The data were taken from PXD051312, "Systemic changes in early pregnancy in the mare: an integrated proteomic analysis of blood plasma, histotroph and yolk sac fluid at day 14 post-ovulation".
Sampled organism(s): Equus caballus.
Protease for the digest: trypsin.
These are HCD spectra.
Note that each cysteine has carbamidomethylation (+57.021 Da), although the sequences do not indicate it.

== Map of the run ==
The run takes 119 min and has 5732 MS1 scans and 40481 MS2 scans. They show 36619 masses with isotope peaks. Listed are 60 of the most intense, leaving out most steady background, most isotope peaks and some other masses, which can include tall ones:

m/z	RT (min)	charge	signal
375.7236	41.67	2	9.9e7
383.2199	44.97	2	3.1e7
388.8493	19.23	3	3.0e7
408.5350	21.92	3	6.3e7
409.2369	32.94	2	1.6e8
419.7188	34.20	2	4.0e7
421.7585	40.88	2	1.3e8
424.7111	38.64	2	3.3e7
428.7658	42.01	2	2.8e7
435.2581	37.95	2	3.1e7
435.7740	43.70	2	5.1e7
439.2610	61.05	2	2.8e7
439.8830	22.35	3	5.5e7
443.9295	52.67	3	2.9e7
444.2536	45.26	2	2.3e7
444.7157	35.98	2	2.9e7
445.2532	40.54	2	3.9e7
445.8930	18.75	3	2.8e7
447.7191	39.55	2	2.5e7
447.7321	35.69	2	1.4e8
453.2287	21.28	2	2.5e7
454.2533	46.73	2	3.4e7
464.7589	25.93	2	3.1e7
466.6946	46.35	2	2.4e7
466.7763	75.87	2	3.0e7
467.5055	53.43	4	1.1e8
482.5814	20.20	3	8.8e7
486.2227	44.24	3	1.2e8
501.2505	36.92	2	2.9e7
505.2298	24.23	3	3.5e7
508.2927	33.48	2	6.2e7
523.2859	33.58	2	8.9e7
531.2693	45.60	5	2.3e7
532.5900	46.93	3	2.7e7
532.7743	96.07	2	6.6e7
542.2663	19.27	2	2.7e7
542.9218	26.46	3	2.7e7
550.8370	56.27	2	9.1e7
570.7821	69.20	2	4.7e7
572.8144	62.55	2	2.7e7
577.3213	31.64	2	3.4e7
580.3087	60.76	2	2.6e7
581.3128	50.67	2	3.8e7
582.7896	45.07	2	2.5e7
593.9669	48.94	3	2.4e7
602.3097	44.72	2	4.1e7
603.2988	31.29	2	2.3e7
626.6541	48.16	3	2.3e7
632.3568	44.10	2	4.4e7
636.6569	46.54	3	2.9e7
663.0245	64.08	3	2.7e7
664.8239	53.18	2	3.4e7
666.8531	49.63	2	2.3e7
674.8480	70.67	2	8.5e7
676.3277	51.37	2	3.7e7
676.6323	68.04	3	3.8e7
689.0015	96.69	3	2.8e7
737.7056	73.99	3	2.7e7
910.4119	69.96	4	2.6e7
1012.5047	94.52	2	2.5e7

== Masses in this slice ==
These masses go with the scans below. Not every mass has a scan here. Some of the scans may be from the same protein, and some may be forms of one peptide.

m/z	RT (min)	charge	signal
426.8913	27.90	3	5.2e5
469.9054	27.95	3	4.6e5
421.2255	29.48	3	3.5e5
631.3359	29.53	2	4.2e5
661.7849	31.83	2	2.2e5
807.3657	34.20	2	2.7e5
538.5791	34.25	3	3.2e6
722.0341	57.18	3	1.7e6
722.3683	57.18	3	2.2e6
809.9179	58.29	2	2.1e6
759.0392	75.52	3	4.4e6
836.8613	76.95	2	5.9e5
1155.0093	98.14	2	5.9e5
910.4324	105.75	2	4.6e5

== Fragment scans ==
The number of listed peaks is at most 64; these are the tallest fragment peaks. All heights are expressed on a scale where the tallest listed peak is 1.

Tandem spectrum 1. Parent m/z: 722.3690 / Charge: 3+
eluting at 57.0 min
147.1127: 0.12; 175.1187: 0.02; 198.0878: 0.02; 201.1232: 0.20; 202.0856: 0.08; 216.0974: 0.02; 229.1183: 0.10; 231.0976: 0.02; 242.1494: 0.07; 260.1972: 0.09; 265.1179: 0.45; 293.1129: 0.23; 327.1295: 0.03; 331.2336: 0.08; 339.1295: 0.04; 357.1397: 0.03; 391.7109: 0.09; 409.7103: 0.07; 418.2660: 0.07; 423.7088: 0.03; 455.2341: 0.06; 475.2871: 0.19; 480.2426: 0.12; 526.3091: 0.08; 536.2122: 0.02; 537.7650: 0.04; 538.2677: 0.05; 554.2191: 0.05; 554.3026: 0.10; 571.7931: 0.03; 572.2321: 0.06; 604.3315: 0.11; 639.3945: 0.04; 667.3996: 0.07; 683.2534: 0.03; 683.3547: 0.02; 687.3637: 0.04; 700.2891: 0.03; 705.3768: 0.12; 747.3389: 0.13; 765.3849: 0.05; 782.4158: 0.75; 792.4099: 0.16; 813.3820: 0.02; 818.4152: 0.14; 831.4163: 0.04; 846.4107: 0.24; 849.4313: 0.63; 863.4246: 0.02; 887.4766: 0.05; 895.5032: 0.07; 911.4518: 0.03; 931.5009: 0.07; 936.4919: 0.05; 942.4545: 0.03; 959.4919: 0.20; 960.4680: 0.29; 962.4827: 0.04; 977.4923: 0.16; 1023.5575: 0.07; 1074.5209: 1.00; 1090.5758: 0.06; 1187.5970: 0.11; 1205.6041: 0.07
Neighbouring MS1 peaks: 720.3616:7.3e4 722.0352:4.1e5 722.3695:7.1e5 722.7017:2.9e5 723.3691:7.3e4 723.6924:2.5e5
Ion assignments: [(147.11, "y1"), (198.09, "internal GSA-H2O"), (201.12, "y4-NH3^2"), (216.10, "internal GSA"), (229.12, "internal LD"), (231.10, "internal TE"), (242.15, "internal IQ"), (260.20, "y2"), (265.12, "a2"), (293.11, "b2"), (331.23, "y3"), (418.27, "y4"), (423.71, "b7^2"), (455.23, "internal PRSN"), (475.29, "y5"), (537.77, "b9^2"), (538.27, "b9^2 M+1"), (554.30, "internal PRSNV"), (604.33, "y6"), (687.36, "y7-H2O"), (705.38, "y7"), (747.34, "b6"), (792.41, "y8"), (818.42, "a7"), (831.42, "y9-H2O"), (846.41, "b7"), (849.43, "y9"), (931.50, "a8"), (936.49, "y18^2"), (959.49, "b8"), (960.47, "y10-NH3"), (977.49, "y10"), (1074.52, "b9"), (1090.58, "y11"), (1187.60, "b10"), (1205.60, "y12")]
Suggested sequence: YEPRSNVLDIQGSTEGSAIK picked at isotope +1
Certainty: almost certain
Protein: Protein disulfide-isomerase (PDIA4, F6WGL8)

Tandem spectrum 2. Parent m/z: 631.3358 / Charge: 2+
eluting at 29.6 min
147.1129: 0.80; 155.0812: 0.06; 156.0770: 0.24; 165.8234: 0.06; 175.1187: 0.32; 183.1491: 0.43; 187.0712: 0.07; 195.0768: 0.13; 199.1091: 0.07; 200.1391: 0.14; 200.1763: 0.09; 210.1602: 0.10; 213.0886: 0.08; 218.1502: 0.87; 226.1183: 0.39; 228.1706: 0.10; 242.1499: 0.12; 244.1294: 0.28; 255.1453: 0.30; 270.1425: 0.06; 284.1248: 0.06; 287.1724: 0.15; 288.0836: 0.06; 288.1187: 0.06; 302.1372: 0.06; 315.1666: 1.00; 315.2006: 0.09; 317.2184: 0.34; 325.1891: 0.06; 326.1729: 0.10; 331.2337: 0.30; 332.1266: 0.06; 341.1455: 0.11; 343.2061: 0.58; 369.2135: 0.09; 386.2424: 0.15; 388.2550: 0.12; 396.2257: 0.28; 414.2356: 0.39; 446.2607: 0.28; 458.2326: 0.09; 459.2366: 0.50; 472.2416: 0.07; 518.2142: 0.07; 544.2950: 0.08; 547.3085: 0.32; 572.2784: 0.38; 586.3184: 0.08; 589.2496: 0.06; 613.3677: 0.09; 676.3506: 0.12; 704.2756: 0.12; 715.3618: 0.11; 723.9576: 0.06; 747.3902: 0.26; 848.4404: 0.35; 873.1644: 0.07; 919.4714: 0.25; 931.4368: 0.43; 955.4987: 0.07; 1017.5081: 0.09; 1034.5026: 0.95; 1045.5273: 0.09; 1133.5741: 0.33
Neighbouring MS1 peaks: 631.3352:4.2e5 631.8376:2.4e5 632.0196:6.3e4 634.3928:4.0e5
Ion assignments: [(147.11, "y1"), (187.07, "internal DA"), (200.14, "y2-H2O"), (200.18, "a2"), (210.16, "b2-H2O"), (218.15, "y2"), (226.12, "internal ATA-H2O"), (228.17, "b2"), (244.13, "internal ATA"), (284.12, "internal TAE-H2O"), (288.12, "internal DAT"), (302.14, "internal TAE"), (315.20, "a3"), (325.19, "b3-H2O"), (326.17, "b3-NH3"), (331.23, "y3"), (386.24, "a4"), (396.23, "b4-H2O"), (414.24, "b4"), (446.26, "y4"), (547.31, "y5"), (586.32, "b6"), (676.35, "y6"), (715.36, "b7"), (747.39, "y7"), (848.44, "y8"), (919.47, "y9"), (931.44, "b9"), (1034.50, "y10"), (1133.57, "y11")]
Suggested sequence: KVDATAETDLAK
Certainty: almost certain
Protein: Protein disulfide-isomerase (PDIA4, F6WGL8)

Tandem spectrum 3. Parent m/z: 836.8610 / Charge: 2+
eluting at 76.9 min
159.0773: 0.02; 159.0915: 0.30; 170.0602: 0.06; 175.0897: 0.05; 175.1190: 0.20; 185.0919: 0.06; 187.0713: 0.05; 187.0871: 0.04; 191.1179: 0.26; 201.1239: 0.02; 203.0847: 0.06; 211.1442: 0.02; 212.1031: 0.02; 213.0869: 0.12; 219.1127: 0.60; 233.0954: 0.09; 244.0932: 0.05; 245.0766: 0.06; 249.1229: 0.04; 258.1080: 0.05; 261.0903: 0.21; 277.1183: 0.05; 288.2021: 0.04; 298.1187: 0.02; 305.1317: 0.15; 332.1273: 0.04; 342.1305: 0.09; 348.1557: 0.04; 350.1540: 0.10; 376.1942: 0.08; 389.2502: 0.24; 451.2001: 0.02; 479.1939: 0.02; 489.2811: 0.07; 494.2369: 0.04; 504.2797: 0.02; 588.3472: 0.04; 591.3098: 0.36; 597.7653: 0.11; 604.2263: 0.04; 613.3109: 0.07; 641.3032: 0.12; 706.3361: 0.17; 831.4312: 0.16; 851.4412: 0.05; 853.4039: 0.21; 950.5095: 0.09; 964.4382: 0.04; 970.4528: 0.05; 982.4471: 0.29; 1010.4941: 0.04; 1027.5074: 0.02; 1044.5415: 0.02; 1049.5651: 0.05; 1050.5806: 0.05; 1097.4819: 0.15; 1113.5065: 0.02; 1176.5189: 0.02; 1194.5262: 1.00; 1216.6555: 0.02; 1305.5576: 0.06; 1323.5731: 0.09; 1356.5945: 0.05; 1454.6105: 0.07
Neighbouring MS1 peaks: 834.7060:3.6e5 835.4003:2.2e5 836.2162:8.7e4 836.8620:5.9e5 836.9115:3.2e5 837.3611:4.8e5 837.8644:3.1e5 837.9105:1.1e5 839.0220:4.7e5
Ion assignments: [(175.09, "internal AM-CO"), (175.12, "y1"), (185.09, "internal PD-CO"), (191.12, "a2"), (203.08, "internal AM"), (213.09, "internal PD"), (219.11, "b2"), (233.10, "internal ME-CO"), (245.08, "internal DE"), (249.12, "internal EF-CO"), (261.09, "internal ME"), (277.12, "internal EF"), (288.20, "y2"), (332.13, "internal AME"), (342.13, "internal EPD"), (350.15, "b3"), (389.25, "y3"), (451.20, "a4"), (479.19, "b4"), (504.28, "y4"), (591.31, "y5"), (597.77, "y10^2"), (604.23, "internal PDEFD"), (706.34, "y6"), (853.40, "y7"), (964.44, "y8-H2O"), (982.45, "y8"), (1097.48, "y9"), (1176.52, "y10-H2O"), (1194.53, "y10"), (1305.56, "y11-H2O"), (1323.57, "y11"), (1454.61, "y12")]
Suggested sequence: FAMEPDEFDSDTLR
Certainty: almost certain
Protein: Protein disulfide-isomerase (PDIA4, F6WGL8)

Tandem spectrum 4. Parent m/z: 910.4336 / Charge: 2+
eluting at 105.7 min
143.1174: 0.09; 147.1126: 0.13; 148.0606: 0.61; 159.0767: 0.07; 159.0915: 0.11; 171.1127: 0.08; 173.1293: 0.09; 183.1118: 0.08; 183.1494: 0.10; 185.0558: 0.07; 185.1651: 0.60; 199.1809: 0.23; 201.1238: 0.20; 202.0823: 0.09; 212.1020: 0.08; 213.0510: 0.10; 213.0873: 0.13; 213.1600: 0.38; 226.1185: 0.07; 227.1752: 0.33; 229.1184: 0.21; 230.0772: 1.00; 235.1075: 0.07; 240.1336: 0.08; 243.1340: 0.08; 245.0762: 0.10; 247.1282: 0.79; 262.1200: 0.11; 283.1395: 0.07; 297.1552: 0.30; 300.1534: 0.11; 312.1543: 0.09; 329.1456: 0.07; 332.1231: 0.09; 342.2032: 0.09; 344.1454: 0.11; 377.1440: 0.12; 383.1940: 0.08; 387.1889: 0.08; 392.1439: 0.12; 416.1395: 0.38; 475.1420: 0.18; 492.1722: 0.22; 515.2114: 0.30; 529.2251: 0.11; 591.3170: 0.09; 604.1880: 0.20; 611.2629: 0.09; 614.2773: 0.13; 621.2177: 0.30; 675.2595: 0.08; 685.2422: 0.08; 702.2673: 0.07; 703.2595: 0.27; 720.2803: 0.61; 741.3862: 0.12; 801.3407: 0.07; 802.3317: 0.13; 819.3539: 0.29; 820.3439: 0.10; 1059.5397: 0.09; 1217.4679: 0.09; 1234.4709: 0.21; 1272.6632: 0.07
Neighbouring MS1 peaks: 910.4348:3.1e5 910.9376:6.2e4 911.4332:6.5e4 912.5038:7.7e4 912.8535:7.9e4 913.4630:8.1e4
Ion assignments: [(148.06, "y1"), (185.17, "internal LV-CO"), (199.18, "internal II-CO"), (202.08, "a2"), (213.05, "b2-NH3"), (213.16, "internal LV"), (227.18, "internal II"), (229.12, "y2-H2O"), (230.08, "b2"), (245.08, "internal DE"), (247.13, "y2"), (262.12, "internal NF"), (300.15, "internal ADI"), (329.15, "internal VND"), (342.20, "y3-H2O"), (344.15, "internal DEV"), (377.14, "b3"), (392.14, "internal FDE"), (416.14, "internal NDAD"), (475.14, "b4-NH3"), (492.17, "b4"), (604.19, "b5-NH3"), (621.22, "b5"), (702.27, "b6-H2O"), (703.26, "b6-NH3"), (720.28, "b6"), (801.34, "b7-H2O"), (802.33, "b7-NH3"), (819.35, "b7"), (1217.47, "b11-NH3"), (1234.47, "b11")]
Suggested sequence: DNFDEVVNDADIILVE
Certainty: almost certain
Protein: Protein disulfide-isomerase (PDIA4, F6WGL8)

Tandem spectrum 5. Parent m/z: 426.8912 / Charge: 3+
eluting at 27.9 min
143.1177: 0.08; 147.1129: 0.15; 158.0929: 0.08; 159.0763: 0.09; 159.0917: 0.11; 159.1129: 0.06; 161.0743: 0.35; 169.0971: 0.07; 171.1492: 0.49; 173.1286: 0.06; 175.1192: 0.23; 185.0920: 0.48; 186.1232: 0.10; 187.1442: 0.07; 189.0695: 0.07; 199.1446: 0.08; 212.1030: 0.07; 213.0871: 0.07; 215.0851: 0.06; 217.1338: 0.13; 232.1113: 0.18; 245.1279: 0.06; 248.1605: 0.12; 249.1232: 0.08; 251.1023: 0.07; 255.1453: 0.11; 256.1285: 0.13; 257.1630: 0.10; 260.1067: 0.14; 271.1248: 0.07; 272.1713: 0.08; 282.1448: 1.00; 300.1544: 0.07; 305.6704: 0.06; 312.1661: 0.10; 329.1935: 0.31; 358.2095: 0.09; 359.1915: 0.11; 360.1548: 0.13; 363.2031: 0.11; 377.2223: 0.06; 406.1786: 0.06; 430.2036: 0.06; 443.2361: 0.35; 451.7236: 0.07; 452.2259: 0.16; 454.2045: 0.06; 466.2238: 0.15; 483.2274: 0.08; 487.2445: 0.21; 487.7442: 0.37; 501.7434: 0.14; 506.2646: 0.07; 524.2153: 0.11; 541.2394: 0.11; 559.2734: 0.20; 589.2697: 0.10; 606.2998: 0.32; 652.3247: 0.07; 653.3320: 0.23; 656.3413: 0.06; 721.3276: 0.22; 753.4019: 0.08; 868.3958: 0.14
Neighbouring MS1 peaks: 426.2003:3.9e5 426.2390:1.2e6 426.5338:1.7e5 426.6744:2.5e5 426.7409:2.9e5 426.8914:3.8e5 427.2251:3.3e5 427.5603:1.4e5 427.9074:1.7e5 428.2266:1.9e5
Ion assignments: [(158.09, "y1-NH3"), (169.10, "b2-NH3"), (175.12, "y1"), (186.12, "b2"), (255.15, "y2-NH3"), (272.17, "y2"), (312.17, "y3-NH3"), (329.19, "y3"), (360.15, "internal PFD"), (443.24, "y4"), (483.23, "y8^2"), (589.27, "y5-NH3"), (606.30, "y5"), (656.34, "b6-NH3"), (721.33, "y6"), (868.40, "y7")]
Suggested sequence: KGKPFDYNGPR
Certainty: almost certain
Protein: Protein disulfide-isomerase (PDIA4, F6WGL8)

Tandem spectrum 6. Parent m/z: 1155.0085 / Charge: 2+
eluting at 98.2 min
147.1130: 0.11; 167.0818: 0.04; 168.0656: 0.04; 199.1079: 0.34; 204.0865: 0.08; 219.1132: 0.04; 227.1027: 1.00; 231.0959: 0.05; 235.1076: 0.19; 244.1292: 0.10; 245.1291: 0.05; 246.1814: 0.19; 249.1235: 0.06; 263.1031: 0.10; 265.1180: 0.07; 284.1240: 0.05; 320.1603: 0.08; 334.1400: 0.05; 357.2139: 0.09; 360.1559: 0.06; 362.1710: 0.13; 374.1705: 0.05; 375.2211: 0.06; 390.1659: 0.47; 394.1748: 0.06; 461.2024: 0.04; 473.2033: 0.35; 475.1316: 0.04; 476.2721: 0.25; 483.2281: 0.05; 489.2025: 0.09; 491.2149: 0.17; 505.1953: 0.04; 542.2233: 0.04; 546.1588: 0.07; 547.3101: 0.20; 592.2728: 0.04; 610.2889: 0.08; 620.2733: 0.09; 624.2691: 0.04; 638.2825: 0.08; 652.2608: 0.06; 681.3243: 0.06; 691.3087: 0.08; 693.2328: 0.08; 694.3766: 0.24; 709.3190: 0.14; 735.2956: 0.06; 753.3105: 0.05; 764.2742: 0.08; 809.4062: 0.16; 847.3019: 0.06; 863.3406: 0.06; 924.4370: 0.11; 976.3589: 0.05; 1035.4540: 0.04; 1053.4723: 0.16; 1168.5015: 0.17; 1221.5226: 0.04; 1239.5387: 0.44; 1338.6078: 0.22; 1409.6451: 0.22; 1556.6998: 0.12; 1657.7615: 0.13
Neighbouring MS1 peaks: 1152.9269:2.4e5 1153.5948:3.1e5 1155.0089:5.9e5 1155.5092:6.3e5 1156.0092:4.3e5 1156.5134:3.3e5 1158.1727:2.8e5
Ion assignments: [(147.11, "y1"), (199.11, "internal PE-CO"), (219.11, "internal FA"), (227.10, "internal PE"), (231.10, "internal TE"), (235.11, "a2"), (245.13, "internal FP"), (246.18, "y2"), (249.12, "internal TF"), (263.10, "b2"), (265.12, "internal YT"), (320.16, "internal TFA"), (334.14, "internal DFA"), (357.21, "y3-H2O"), (360.16, "b3"), (374.17, "internal FPE"), (375.22, "y3"), (390.17, "internal PEY"), (461.20, "a4"), (475.13, "internal DEDD"), (476.27, "y4"), (483.23, "internal YTFA"), (489.20, "b4"), (491.21, "internal PEYT"), (547.31, "y5"), (620.27, "y11^2"), (624.27, "a5"), (638.28, "internal PEYTF"), (652.26, "b5"), (694.38, "y6"), (709.32, "internal PEYTFA"), (735.30, "b6-H2O"), (753.31, "b6"), (809.41, "y7"), (924.44, "y8"), (1053.47, "y9"), (1168.50, "y10"), (1221.52, "y11-H2O"), (1239.54, "y11"), (1338.61, "y12"), (1409.65, "y13"), (1556.70, "y14"), (1657.76, "y15")]
Suggested sequence: DFPEYTFAVADEDDFATEVK
Certainty: almost certain
Protein: Protein disulfide-isomerase (PDIA4, F6WGL8)

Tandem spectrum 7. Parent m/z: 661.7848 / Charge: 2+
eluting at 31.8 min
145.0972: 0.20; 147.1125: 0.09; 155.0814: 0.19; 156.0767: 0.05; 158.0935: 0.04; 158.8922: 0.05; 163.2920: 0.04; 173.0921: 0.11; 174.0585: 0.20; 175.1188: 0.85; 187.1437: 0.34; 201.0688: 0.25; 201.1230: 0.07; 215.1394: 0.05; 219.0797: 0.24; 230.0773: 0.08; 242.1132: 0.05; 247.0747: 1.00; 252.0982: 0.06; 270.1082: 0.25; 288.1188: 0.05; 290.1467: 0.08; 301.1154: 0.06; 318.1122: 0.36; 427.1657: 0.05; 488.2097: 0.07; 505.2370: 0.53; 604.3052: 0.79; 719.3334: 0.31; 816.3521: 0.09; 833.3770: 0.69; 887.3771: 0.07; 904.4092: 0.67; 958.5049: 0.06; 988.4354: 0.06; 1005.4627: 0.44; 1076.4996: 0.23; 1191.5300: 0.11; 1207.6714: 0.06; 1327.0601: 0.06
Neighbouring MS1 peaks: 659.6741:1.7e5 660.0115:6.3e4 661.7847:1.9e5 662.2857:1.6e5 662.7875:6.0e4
Ion assignments: [(145.10, "internal AT-CO"), (155.08, "internal AT-H2O"), (158.09, "y1-NH3"), (173.09, "internal AT"), (175.12, "y1"), (201.12, "internal VT"), (219.08, "a2"), (230.08, "internal ND"), (247.07, "b2"), (270.11, "internal DAT-H2O"), (288.12, "internal DAT"), (290.15, "y2"), (301.12, "internal AND"), (318.11, "b3"), (488.21, "y4-NH3"), (505.24, "y4"), (604.31, "y5"), (719.33, "y6"), (816.35, "y7-NH3"), (833.38, "y7"), (904.41, "y8"), (988.44, "y9-NH3"), (1005.46, "y9"), (1076.50, "y10"), (1191.53, "y11")]
Suggested sequence: MDATANDVTNDR
Certainty: almost certain
Protein: Protein disulfide-isomerase (PDIA4, F6WGL8)

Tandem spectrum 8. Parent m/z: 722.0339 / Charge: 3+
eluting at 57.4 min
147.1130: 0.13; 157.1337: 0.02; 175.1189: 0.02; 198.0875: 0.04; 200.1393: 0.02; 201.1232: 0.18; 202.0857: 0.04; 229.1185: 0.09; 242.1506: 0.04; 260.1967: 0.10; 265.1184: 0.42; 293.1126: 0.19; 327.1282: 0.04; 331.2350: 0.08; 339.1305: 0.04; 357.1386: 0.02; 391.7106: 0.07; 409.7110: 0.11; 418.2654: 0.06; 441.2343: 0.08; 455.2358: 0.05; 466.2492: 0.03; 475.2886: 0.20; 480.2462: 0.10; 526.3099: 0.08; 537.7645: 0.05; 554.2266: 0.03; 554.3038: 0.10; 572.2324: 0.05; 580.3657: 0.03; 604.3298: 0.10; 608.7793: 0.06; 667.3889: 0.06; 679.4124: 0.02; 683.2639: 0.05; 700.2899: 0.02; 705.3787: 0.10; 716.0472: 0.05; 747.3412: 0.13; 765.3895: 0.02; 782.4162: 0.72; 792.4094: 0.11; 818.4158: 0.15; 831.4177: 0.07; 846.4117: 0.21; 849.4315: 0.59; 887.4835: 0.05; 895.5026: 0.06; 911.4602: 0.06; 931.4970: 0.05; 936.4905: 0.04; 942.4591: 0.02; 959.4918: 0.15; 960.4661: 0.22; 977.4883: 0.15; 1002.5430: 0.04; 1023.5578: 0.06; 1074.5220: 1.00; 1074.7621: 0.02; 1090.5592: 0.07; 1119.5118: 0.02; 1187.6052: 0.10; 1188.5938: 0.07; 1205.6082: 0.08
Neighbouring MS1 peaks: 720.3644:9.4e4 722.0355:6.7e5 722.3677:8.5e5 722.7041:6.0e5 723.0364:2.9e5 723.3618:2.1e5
Ion assignments: [(147.11, "y1"), (201.12, "y4-NH3^2"), (229.12, "internal LD"), (242.15, "internal IQ"), (260.20, "y2"), (265.12, "a2"), (293.11, "b2"), (331.24, "y3"), (418.27, "y4"), (455.24, "internal PRSN"), (475.29, "y5"), (480.25, "b8^2"), (537.76, "b9^2"), (554.30, "internal PRSNV"), (604.33, "y6"), (667.39, "internal PRSNVL"), (705.38, "y7"), (747.34, "b6"), (792.41, "y8"), (818.42, "a7"), (831.42, "y9-H2O"), (846.41, "b7"), (849.43, "y9"), (931.50, "a8"), (936.49, "y18^2"), (942.46, "b8-NH3"), (959.49, "b8"), (960.47, "y10-NH3"), (977.49, "y10"), (1074.52, "b9"), (1187.61, "b10"), (1205.61, "y12")]
Suggested sequence: YEPRSNVLDIQGSTEGSAIK
Certainty: almost certain
Protein: Protein disulfide-isomerase (PDIA4, F6WGL8)

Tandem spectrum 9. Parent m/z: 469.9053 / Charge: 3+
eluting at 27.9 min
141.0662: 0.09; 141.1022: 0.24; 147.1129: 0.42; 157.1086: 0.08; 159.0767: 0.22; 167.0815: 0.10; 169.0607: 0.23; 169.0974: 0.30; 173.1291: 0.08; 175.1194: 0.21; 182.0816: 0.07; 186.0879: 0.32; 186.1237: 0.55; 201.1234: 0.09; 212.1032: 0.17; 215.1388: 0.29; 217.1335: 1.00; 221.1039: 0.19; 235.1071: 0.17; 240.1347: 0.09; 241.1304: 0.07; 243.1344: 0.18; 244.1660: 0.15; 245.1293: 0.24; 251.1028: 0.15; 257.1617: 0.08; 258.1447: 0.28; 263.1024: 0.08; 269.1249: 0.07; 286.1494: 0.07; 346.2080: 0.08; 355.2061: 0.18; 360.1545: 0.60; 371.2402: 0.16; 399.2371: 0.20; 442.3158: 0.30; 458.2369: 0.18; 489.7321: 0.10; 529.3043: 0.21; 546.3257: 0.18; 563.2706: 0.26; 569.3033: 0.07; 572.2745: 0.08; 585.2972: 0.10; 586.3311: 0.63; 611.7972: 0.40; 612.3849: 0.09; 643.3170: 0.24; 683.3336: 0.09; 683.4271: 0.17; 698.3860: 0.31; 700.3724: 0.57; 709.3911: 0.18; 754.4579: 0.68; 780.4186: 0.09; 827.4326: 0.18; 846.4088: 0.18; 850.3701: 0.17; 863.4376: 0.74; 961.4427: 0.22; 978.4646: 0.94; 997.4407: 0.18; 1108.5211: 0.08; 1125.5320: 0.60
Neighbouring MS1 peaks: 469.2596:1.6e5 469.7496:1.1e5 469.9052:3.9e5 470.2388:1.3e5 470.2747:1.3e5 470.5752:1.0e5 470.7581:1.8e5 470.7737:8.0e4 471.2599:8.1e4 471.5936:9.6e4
Ion assignments: [(147.11, "y1"), (169.10, "b2-NH3"), (186.12, "b2"), (217.13, "internal PF-CO"), (235.11, "internal FD-CO"), (245.13, "internal PF"), (258.14, "y2-H2O"), (263.10, "internal FD"), (269.12, "internal NGP"), (286.15, "internal RE"), (360.15, "internal PFD"), (489.73, "y8^2"), (529.30, "y4"), (563.27, "y9^2"), (569.30, "y5-NH3"), (586.33, "y5"), (611.80, "y10^2"), (700.37, "y6"), (846.41, "y7-NH3"), (863.44, "y7"), (961.44, "y8-NH3"), (978.46, "y8"), (1125.53, "y9")]
Suggested sequence: GKPFDYNGPREK
Certainty: almost certain
Protein: Protein disulfide-isomerase (PDIA4, F6WGL8)

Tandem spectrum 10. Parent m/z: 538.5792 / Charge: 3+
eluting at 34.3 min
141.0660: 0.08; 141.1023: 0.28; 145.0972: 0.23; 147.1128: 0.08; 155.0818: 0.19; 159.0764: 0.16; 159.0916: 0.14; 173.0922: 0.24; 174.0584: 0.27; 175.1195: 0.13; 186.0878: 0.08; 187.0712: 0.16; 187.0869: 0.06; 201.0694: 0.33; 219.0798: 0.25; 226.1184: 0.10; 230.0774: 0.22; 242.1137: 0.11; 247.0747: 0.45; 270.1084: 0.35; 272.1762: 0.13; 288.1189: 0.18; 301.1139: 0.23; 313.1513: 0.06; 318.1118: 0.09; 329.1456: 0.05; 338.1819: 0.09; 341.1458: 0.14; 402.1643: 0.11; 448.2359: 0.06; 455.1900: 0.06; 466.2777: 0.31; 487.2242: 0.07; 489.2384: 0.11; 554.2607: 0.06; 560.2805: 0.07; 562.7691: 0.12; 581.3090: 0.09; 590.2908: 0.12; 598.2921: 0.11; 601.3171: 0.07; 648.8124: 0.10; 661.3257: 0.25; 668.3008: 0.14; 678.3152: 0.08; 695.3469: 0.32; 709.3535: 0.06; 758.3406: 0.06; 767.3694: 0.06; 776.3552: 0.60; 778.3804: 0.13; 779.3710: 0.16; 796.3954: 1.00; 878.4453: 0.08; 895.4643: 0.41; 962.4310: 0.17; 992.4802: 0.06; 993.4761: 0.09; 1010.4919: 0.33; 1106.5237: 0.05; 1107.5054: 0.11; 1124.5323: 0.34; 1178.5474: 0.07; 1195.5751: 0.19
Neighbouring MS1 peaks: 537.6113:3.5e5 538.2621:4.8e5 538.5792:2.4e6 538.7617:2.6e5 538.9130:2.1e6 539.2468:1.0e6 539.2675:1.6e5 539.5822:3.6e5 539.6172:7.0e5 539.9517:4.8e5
Against scan 7, the neutral mass is about 291.16 Da heavier. Shared peaks include scan 7's b2 and b3. Shifted by that mass: scan 7's y1 to 466.28 (y3 here), y2 to 581.31 (y4 here), y4 to 796.40 (y6 here), y5 to 895.46 (y7 here), y6 to 1010.49 (y8 here).
Ion assignments: [(145.10, "internal AT-CO"), (147.11, "y1"), (155.08, "internal AT-H2O"), (159.08, "internal DA-CO"), (173.09, "internal AT"), (186.09, "internal AN"), (187.07, "internal DA"), (219.08, "a2"), (230.08, "internal ND"), (247.07, "b2"), (270.11, "internal DAT-H2O"), (288.12, "internal DAT"), (301.11, "internal AND"), (318.11, "b3"), (329.15, "internal NDV"), (402.16, "internal TAND"), (448.24, "y7^2"), (466.28, "y3"), (487.22, "internal TNDR"), (554.26, "y9-NH3^2"), (562.77, "y9^2"), (581.31, "y4"), (598.29, "y10^2"), (648.81, "y11^2"), (678.32, "y5-NH3"), (695.35, "y5"), (778.38, "y6-H2O"), (779.37, "y6-NH3"), (796.40, "y6"), (878.45, "y7-NH3"), (895.46, "y7"), (992.48, "y8-H2O"), (1010.49, "y8"), (1106.52, "y9-H2O"), (1107.51, "y9-NH3"), (1124.53, "y9"), (1178.55, "y10-NH3"), (1195.58, "y10")]
Suggested sequence: MDATANDVTNDRYK
Certainty: almost certain
Protein: Protein disulfide-isomerase (PDIA4, F6WGL8)

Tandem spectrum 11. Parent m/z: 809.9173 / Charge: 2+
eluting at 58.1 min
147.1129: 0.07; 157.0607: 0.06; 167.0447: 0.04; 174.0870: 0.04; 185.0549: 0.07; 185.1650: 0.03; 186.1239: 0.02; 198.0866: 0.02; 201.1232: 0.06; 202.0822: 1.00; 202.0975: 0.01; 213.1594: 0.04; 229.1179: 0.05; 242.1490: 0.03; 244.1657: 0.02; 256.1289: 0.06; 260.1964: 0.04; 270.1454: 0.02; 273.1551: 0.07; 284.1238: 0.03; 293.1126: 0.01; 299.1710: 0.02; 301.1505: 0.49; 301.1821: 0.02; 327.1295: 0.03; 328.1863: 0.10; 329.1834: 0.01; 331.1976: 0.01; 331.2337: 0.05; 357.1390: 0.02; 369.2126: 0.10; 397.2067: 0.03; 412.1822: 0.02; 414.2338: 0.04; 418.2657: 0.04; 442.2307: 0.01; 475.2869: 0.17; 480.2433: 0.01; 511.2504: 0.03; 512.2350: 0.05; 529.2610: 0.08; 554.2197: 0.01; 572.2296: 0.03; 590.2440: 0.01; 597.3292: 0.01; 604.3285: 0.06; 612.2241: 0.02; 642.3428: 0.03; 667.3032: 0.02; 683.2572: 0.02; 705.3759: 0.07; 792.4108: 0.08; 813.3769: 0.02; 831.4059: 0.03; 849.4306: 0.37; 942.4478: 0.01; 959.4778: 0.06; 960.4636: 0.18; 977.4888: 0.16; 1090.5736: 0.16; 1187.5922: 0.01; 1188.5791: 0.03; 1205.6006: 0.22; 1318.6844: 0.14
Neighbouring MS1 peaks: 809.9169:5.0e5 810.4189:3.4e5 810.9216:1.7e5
Compared with scan 8, this peptide measures about 545.26 Da lighter. The peaks in common include scan 8's y4, y5, y6, y7, y8, y9, y10 and y12. Shifted by that mass: scan 8's b6 to 202.08 (b2 here), b7 to 301.15 (b3 here), b8 to 414.23 (b4 here), b9 to 529.26 (b5 here), b10 to 642.34 (b6 here).
Ion assignments: [(147.11, "y1"), (174.09, "a2"), (185.05, "b2-NH3"), (185.17, "internal VL-CO"), (201.12, "internal LD-CO"), (202.08, "b2"), (213.16, "internal VL"), (229.12, "internal LD"), (242.15, "internal IQ"), (260.20, "y2"), (273.16, "a3"), (284.12, "b3-NH3"), (299.17, "internal IQG"), (301.15, "b3"), (328.19, "internal VLD"), (329.18, "internal GSAI"), (331.23, "y3"), (397.21, "b4-NH3"), (414.23, "b4"), (418.27, "y4"), (442.23, "internal NVLD"), (475.29, "y5"), (480.24, "y10-H2O^2"), (511.25, "b5-H2O"), (512.24, "b5-NH3"), (529.26, "b5"), (604.33, "y6"), (642.34, "b6"), (705.38, "y7"), (792.41, "y8"), (849.43, "y9"), (959.48, "y10-H2O"), (960.46, "y10-NH3"), (977.49, "y10"), (1090.57, "y11"), (1187.59, "y12-H2O"), (1188.58, "y12-NH3"), (1205.60, "y12"), (1318.68, "y13")]
Suggested sequence: SNVLDIQGSTEGSAIK
Certainty: almost certain
Protein: Protein disulfide-isomerase (PDIA4, F6WGL8)

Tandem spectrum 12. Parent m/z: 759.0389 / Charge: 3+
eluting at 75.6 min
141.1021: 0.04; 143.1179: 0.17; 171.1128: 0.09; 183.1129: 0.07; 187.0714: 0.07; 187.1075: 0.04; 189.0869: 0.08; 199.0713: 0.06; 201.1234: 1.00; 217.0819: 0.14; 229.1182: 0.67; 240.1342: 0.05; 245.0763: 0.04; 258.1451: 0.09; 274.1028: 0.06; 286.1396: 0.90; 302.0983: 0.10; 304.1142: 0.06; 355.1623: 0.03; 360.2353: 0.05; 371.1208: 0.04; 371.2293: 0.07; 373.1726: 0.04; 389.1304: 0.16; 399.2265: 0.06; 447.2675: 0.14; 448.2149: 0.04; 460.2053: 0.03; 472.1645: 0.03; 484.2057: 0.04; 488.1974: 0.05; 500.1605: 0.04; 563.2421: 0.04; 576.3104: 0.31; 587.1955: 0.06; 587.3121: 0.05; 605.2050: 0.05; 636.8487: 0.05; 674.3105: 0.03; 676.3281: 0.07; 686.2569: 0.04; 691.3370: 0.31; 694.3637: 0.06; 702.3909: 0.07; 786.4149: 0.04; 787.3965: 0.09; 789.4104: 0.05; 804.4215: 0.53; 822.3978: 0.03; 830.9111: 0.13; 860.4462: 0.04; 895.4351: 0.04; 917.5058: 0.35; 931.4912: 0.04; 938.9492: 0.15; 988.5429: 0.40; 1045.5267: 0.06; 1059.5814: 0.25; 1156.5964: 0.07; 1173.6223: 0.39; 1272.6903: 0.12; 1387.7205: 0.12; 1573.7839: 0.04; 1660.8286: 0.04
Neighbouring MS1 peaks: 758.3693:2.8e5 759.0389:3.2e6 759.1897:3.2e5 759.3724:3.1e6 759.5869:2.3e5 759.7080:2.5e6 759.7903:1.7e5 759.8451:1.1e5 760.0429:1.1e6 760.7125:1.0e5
Ion assignments: [(143.12, "internal LG-CO"), (171.11, "internal LG"), (187.07, "internal GE"), (189.09, "internal SE-CO"), (199.07, "internal SE-H2O"), (201.12, "a2"), (217.08, "internal SE"), (229.12, "b2"), (245.08, "internal ED"), (258.15, "a3"), (274.10, "internal ESG"), (286.14, "b3"), (302.10, "internal GED"), (304.11, "internal SES"), (360.24, "y3"), (371.23, "a4"), (389.13, "internal SGED"), (399.23, "b4"), (447.27, "y4"), (576.31, "y5"), (587.31, "y11^2"), (636.85, "y12^2"), (674.31, "y6-NH3"), (691.34, "y6"), (694.36, "y13^2"), (786.41, "y7-H2O"), (787.40, "y15^2"), (804.42, "y7"), (822.40, "y16-NH3^2"), (830.91, "y16^2"), (895.44, "y17^2"), (917.51, "y8"), (938.95, "y18^2"), (988.54, "y9"), (1059.58, "y10"), (1156.60, "y11-NH3"), (1173.62, "y11"), (1272.69, "y12"), (1387.72, "y13"), (1573.78, "y15"), (1660.83, "y16")]
Suggested sequence: DLGLSESGEDVNAAILDESGRK
Certainty: almost certain
Protein: Protein disulfide-isomerase (PDIA4, F6WGL8)

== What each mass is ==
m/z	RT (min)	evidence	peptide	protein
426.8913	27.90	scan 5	KGKPFDYNGPR	PDIA4
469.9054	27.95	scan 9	GKPFDYNGPREK	PDIA4
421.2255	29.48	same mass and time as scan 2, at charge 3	KVDATAETDLAK	PDIA4
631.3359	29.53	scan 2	KVDATAETDLAK	PDIA4
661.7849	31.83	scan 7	MDATANDVTNDR	PDIA4
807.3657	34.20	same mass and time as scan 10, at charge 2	MDATANDVTNDRYK	PDIA4
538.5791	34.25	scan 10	MDATANDVTNDRYK	PDIA4
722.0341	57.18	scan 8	YEPRSNVLDIQGSTEGSAIK	PDIA4
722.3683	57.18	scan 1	YEPRSNVLDIQGSTEGSAIK picked at isotope +1	PDIA4
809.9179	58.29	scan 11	SNVLDIQGSTEGSAIK	PDIA4
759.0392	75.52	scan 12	DLGLSESGEDVNAAILDESGRK	PDIA4
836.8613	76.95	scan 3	FAMEPDEFDSDTLR	PDIA4
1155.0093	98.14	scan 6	DFPEYTFAVADEDDFATEVK	PDIA4
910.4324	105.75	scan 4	DNFDEVVNDADIILVE	PDIA4

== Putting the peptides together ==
- Scans 1, 2, 3, 4, 5, 6, 7, 8, 9, 10, 11 and 12: 11 peptides of Protein disulfide-isomerase (PDIA4, F6WGL8). These scans cover residues 788-803, 837-848, 863-875, 970-989, 1047-1102 and 1186-1199 of its 1248 residues.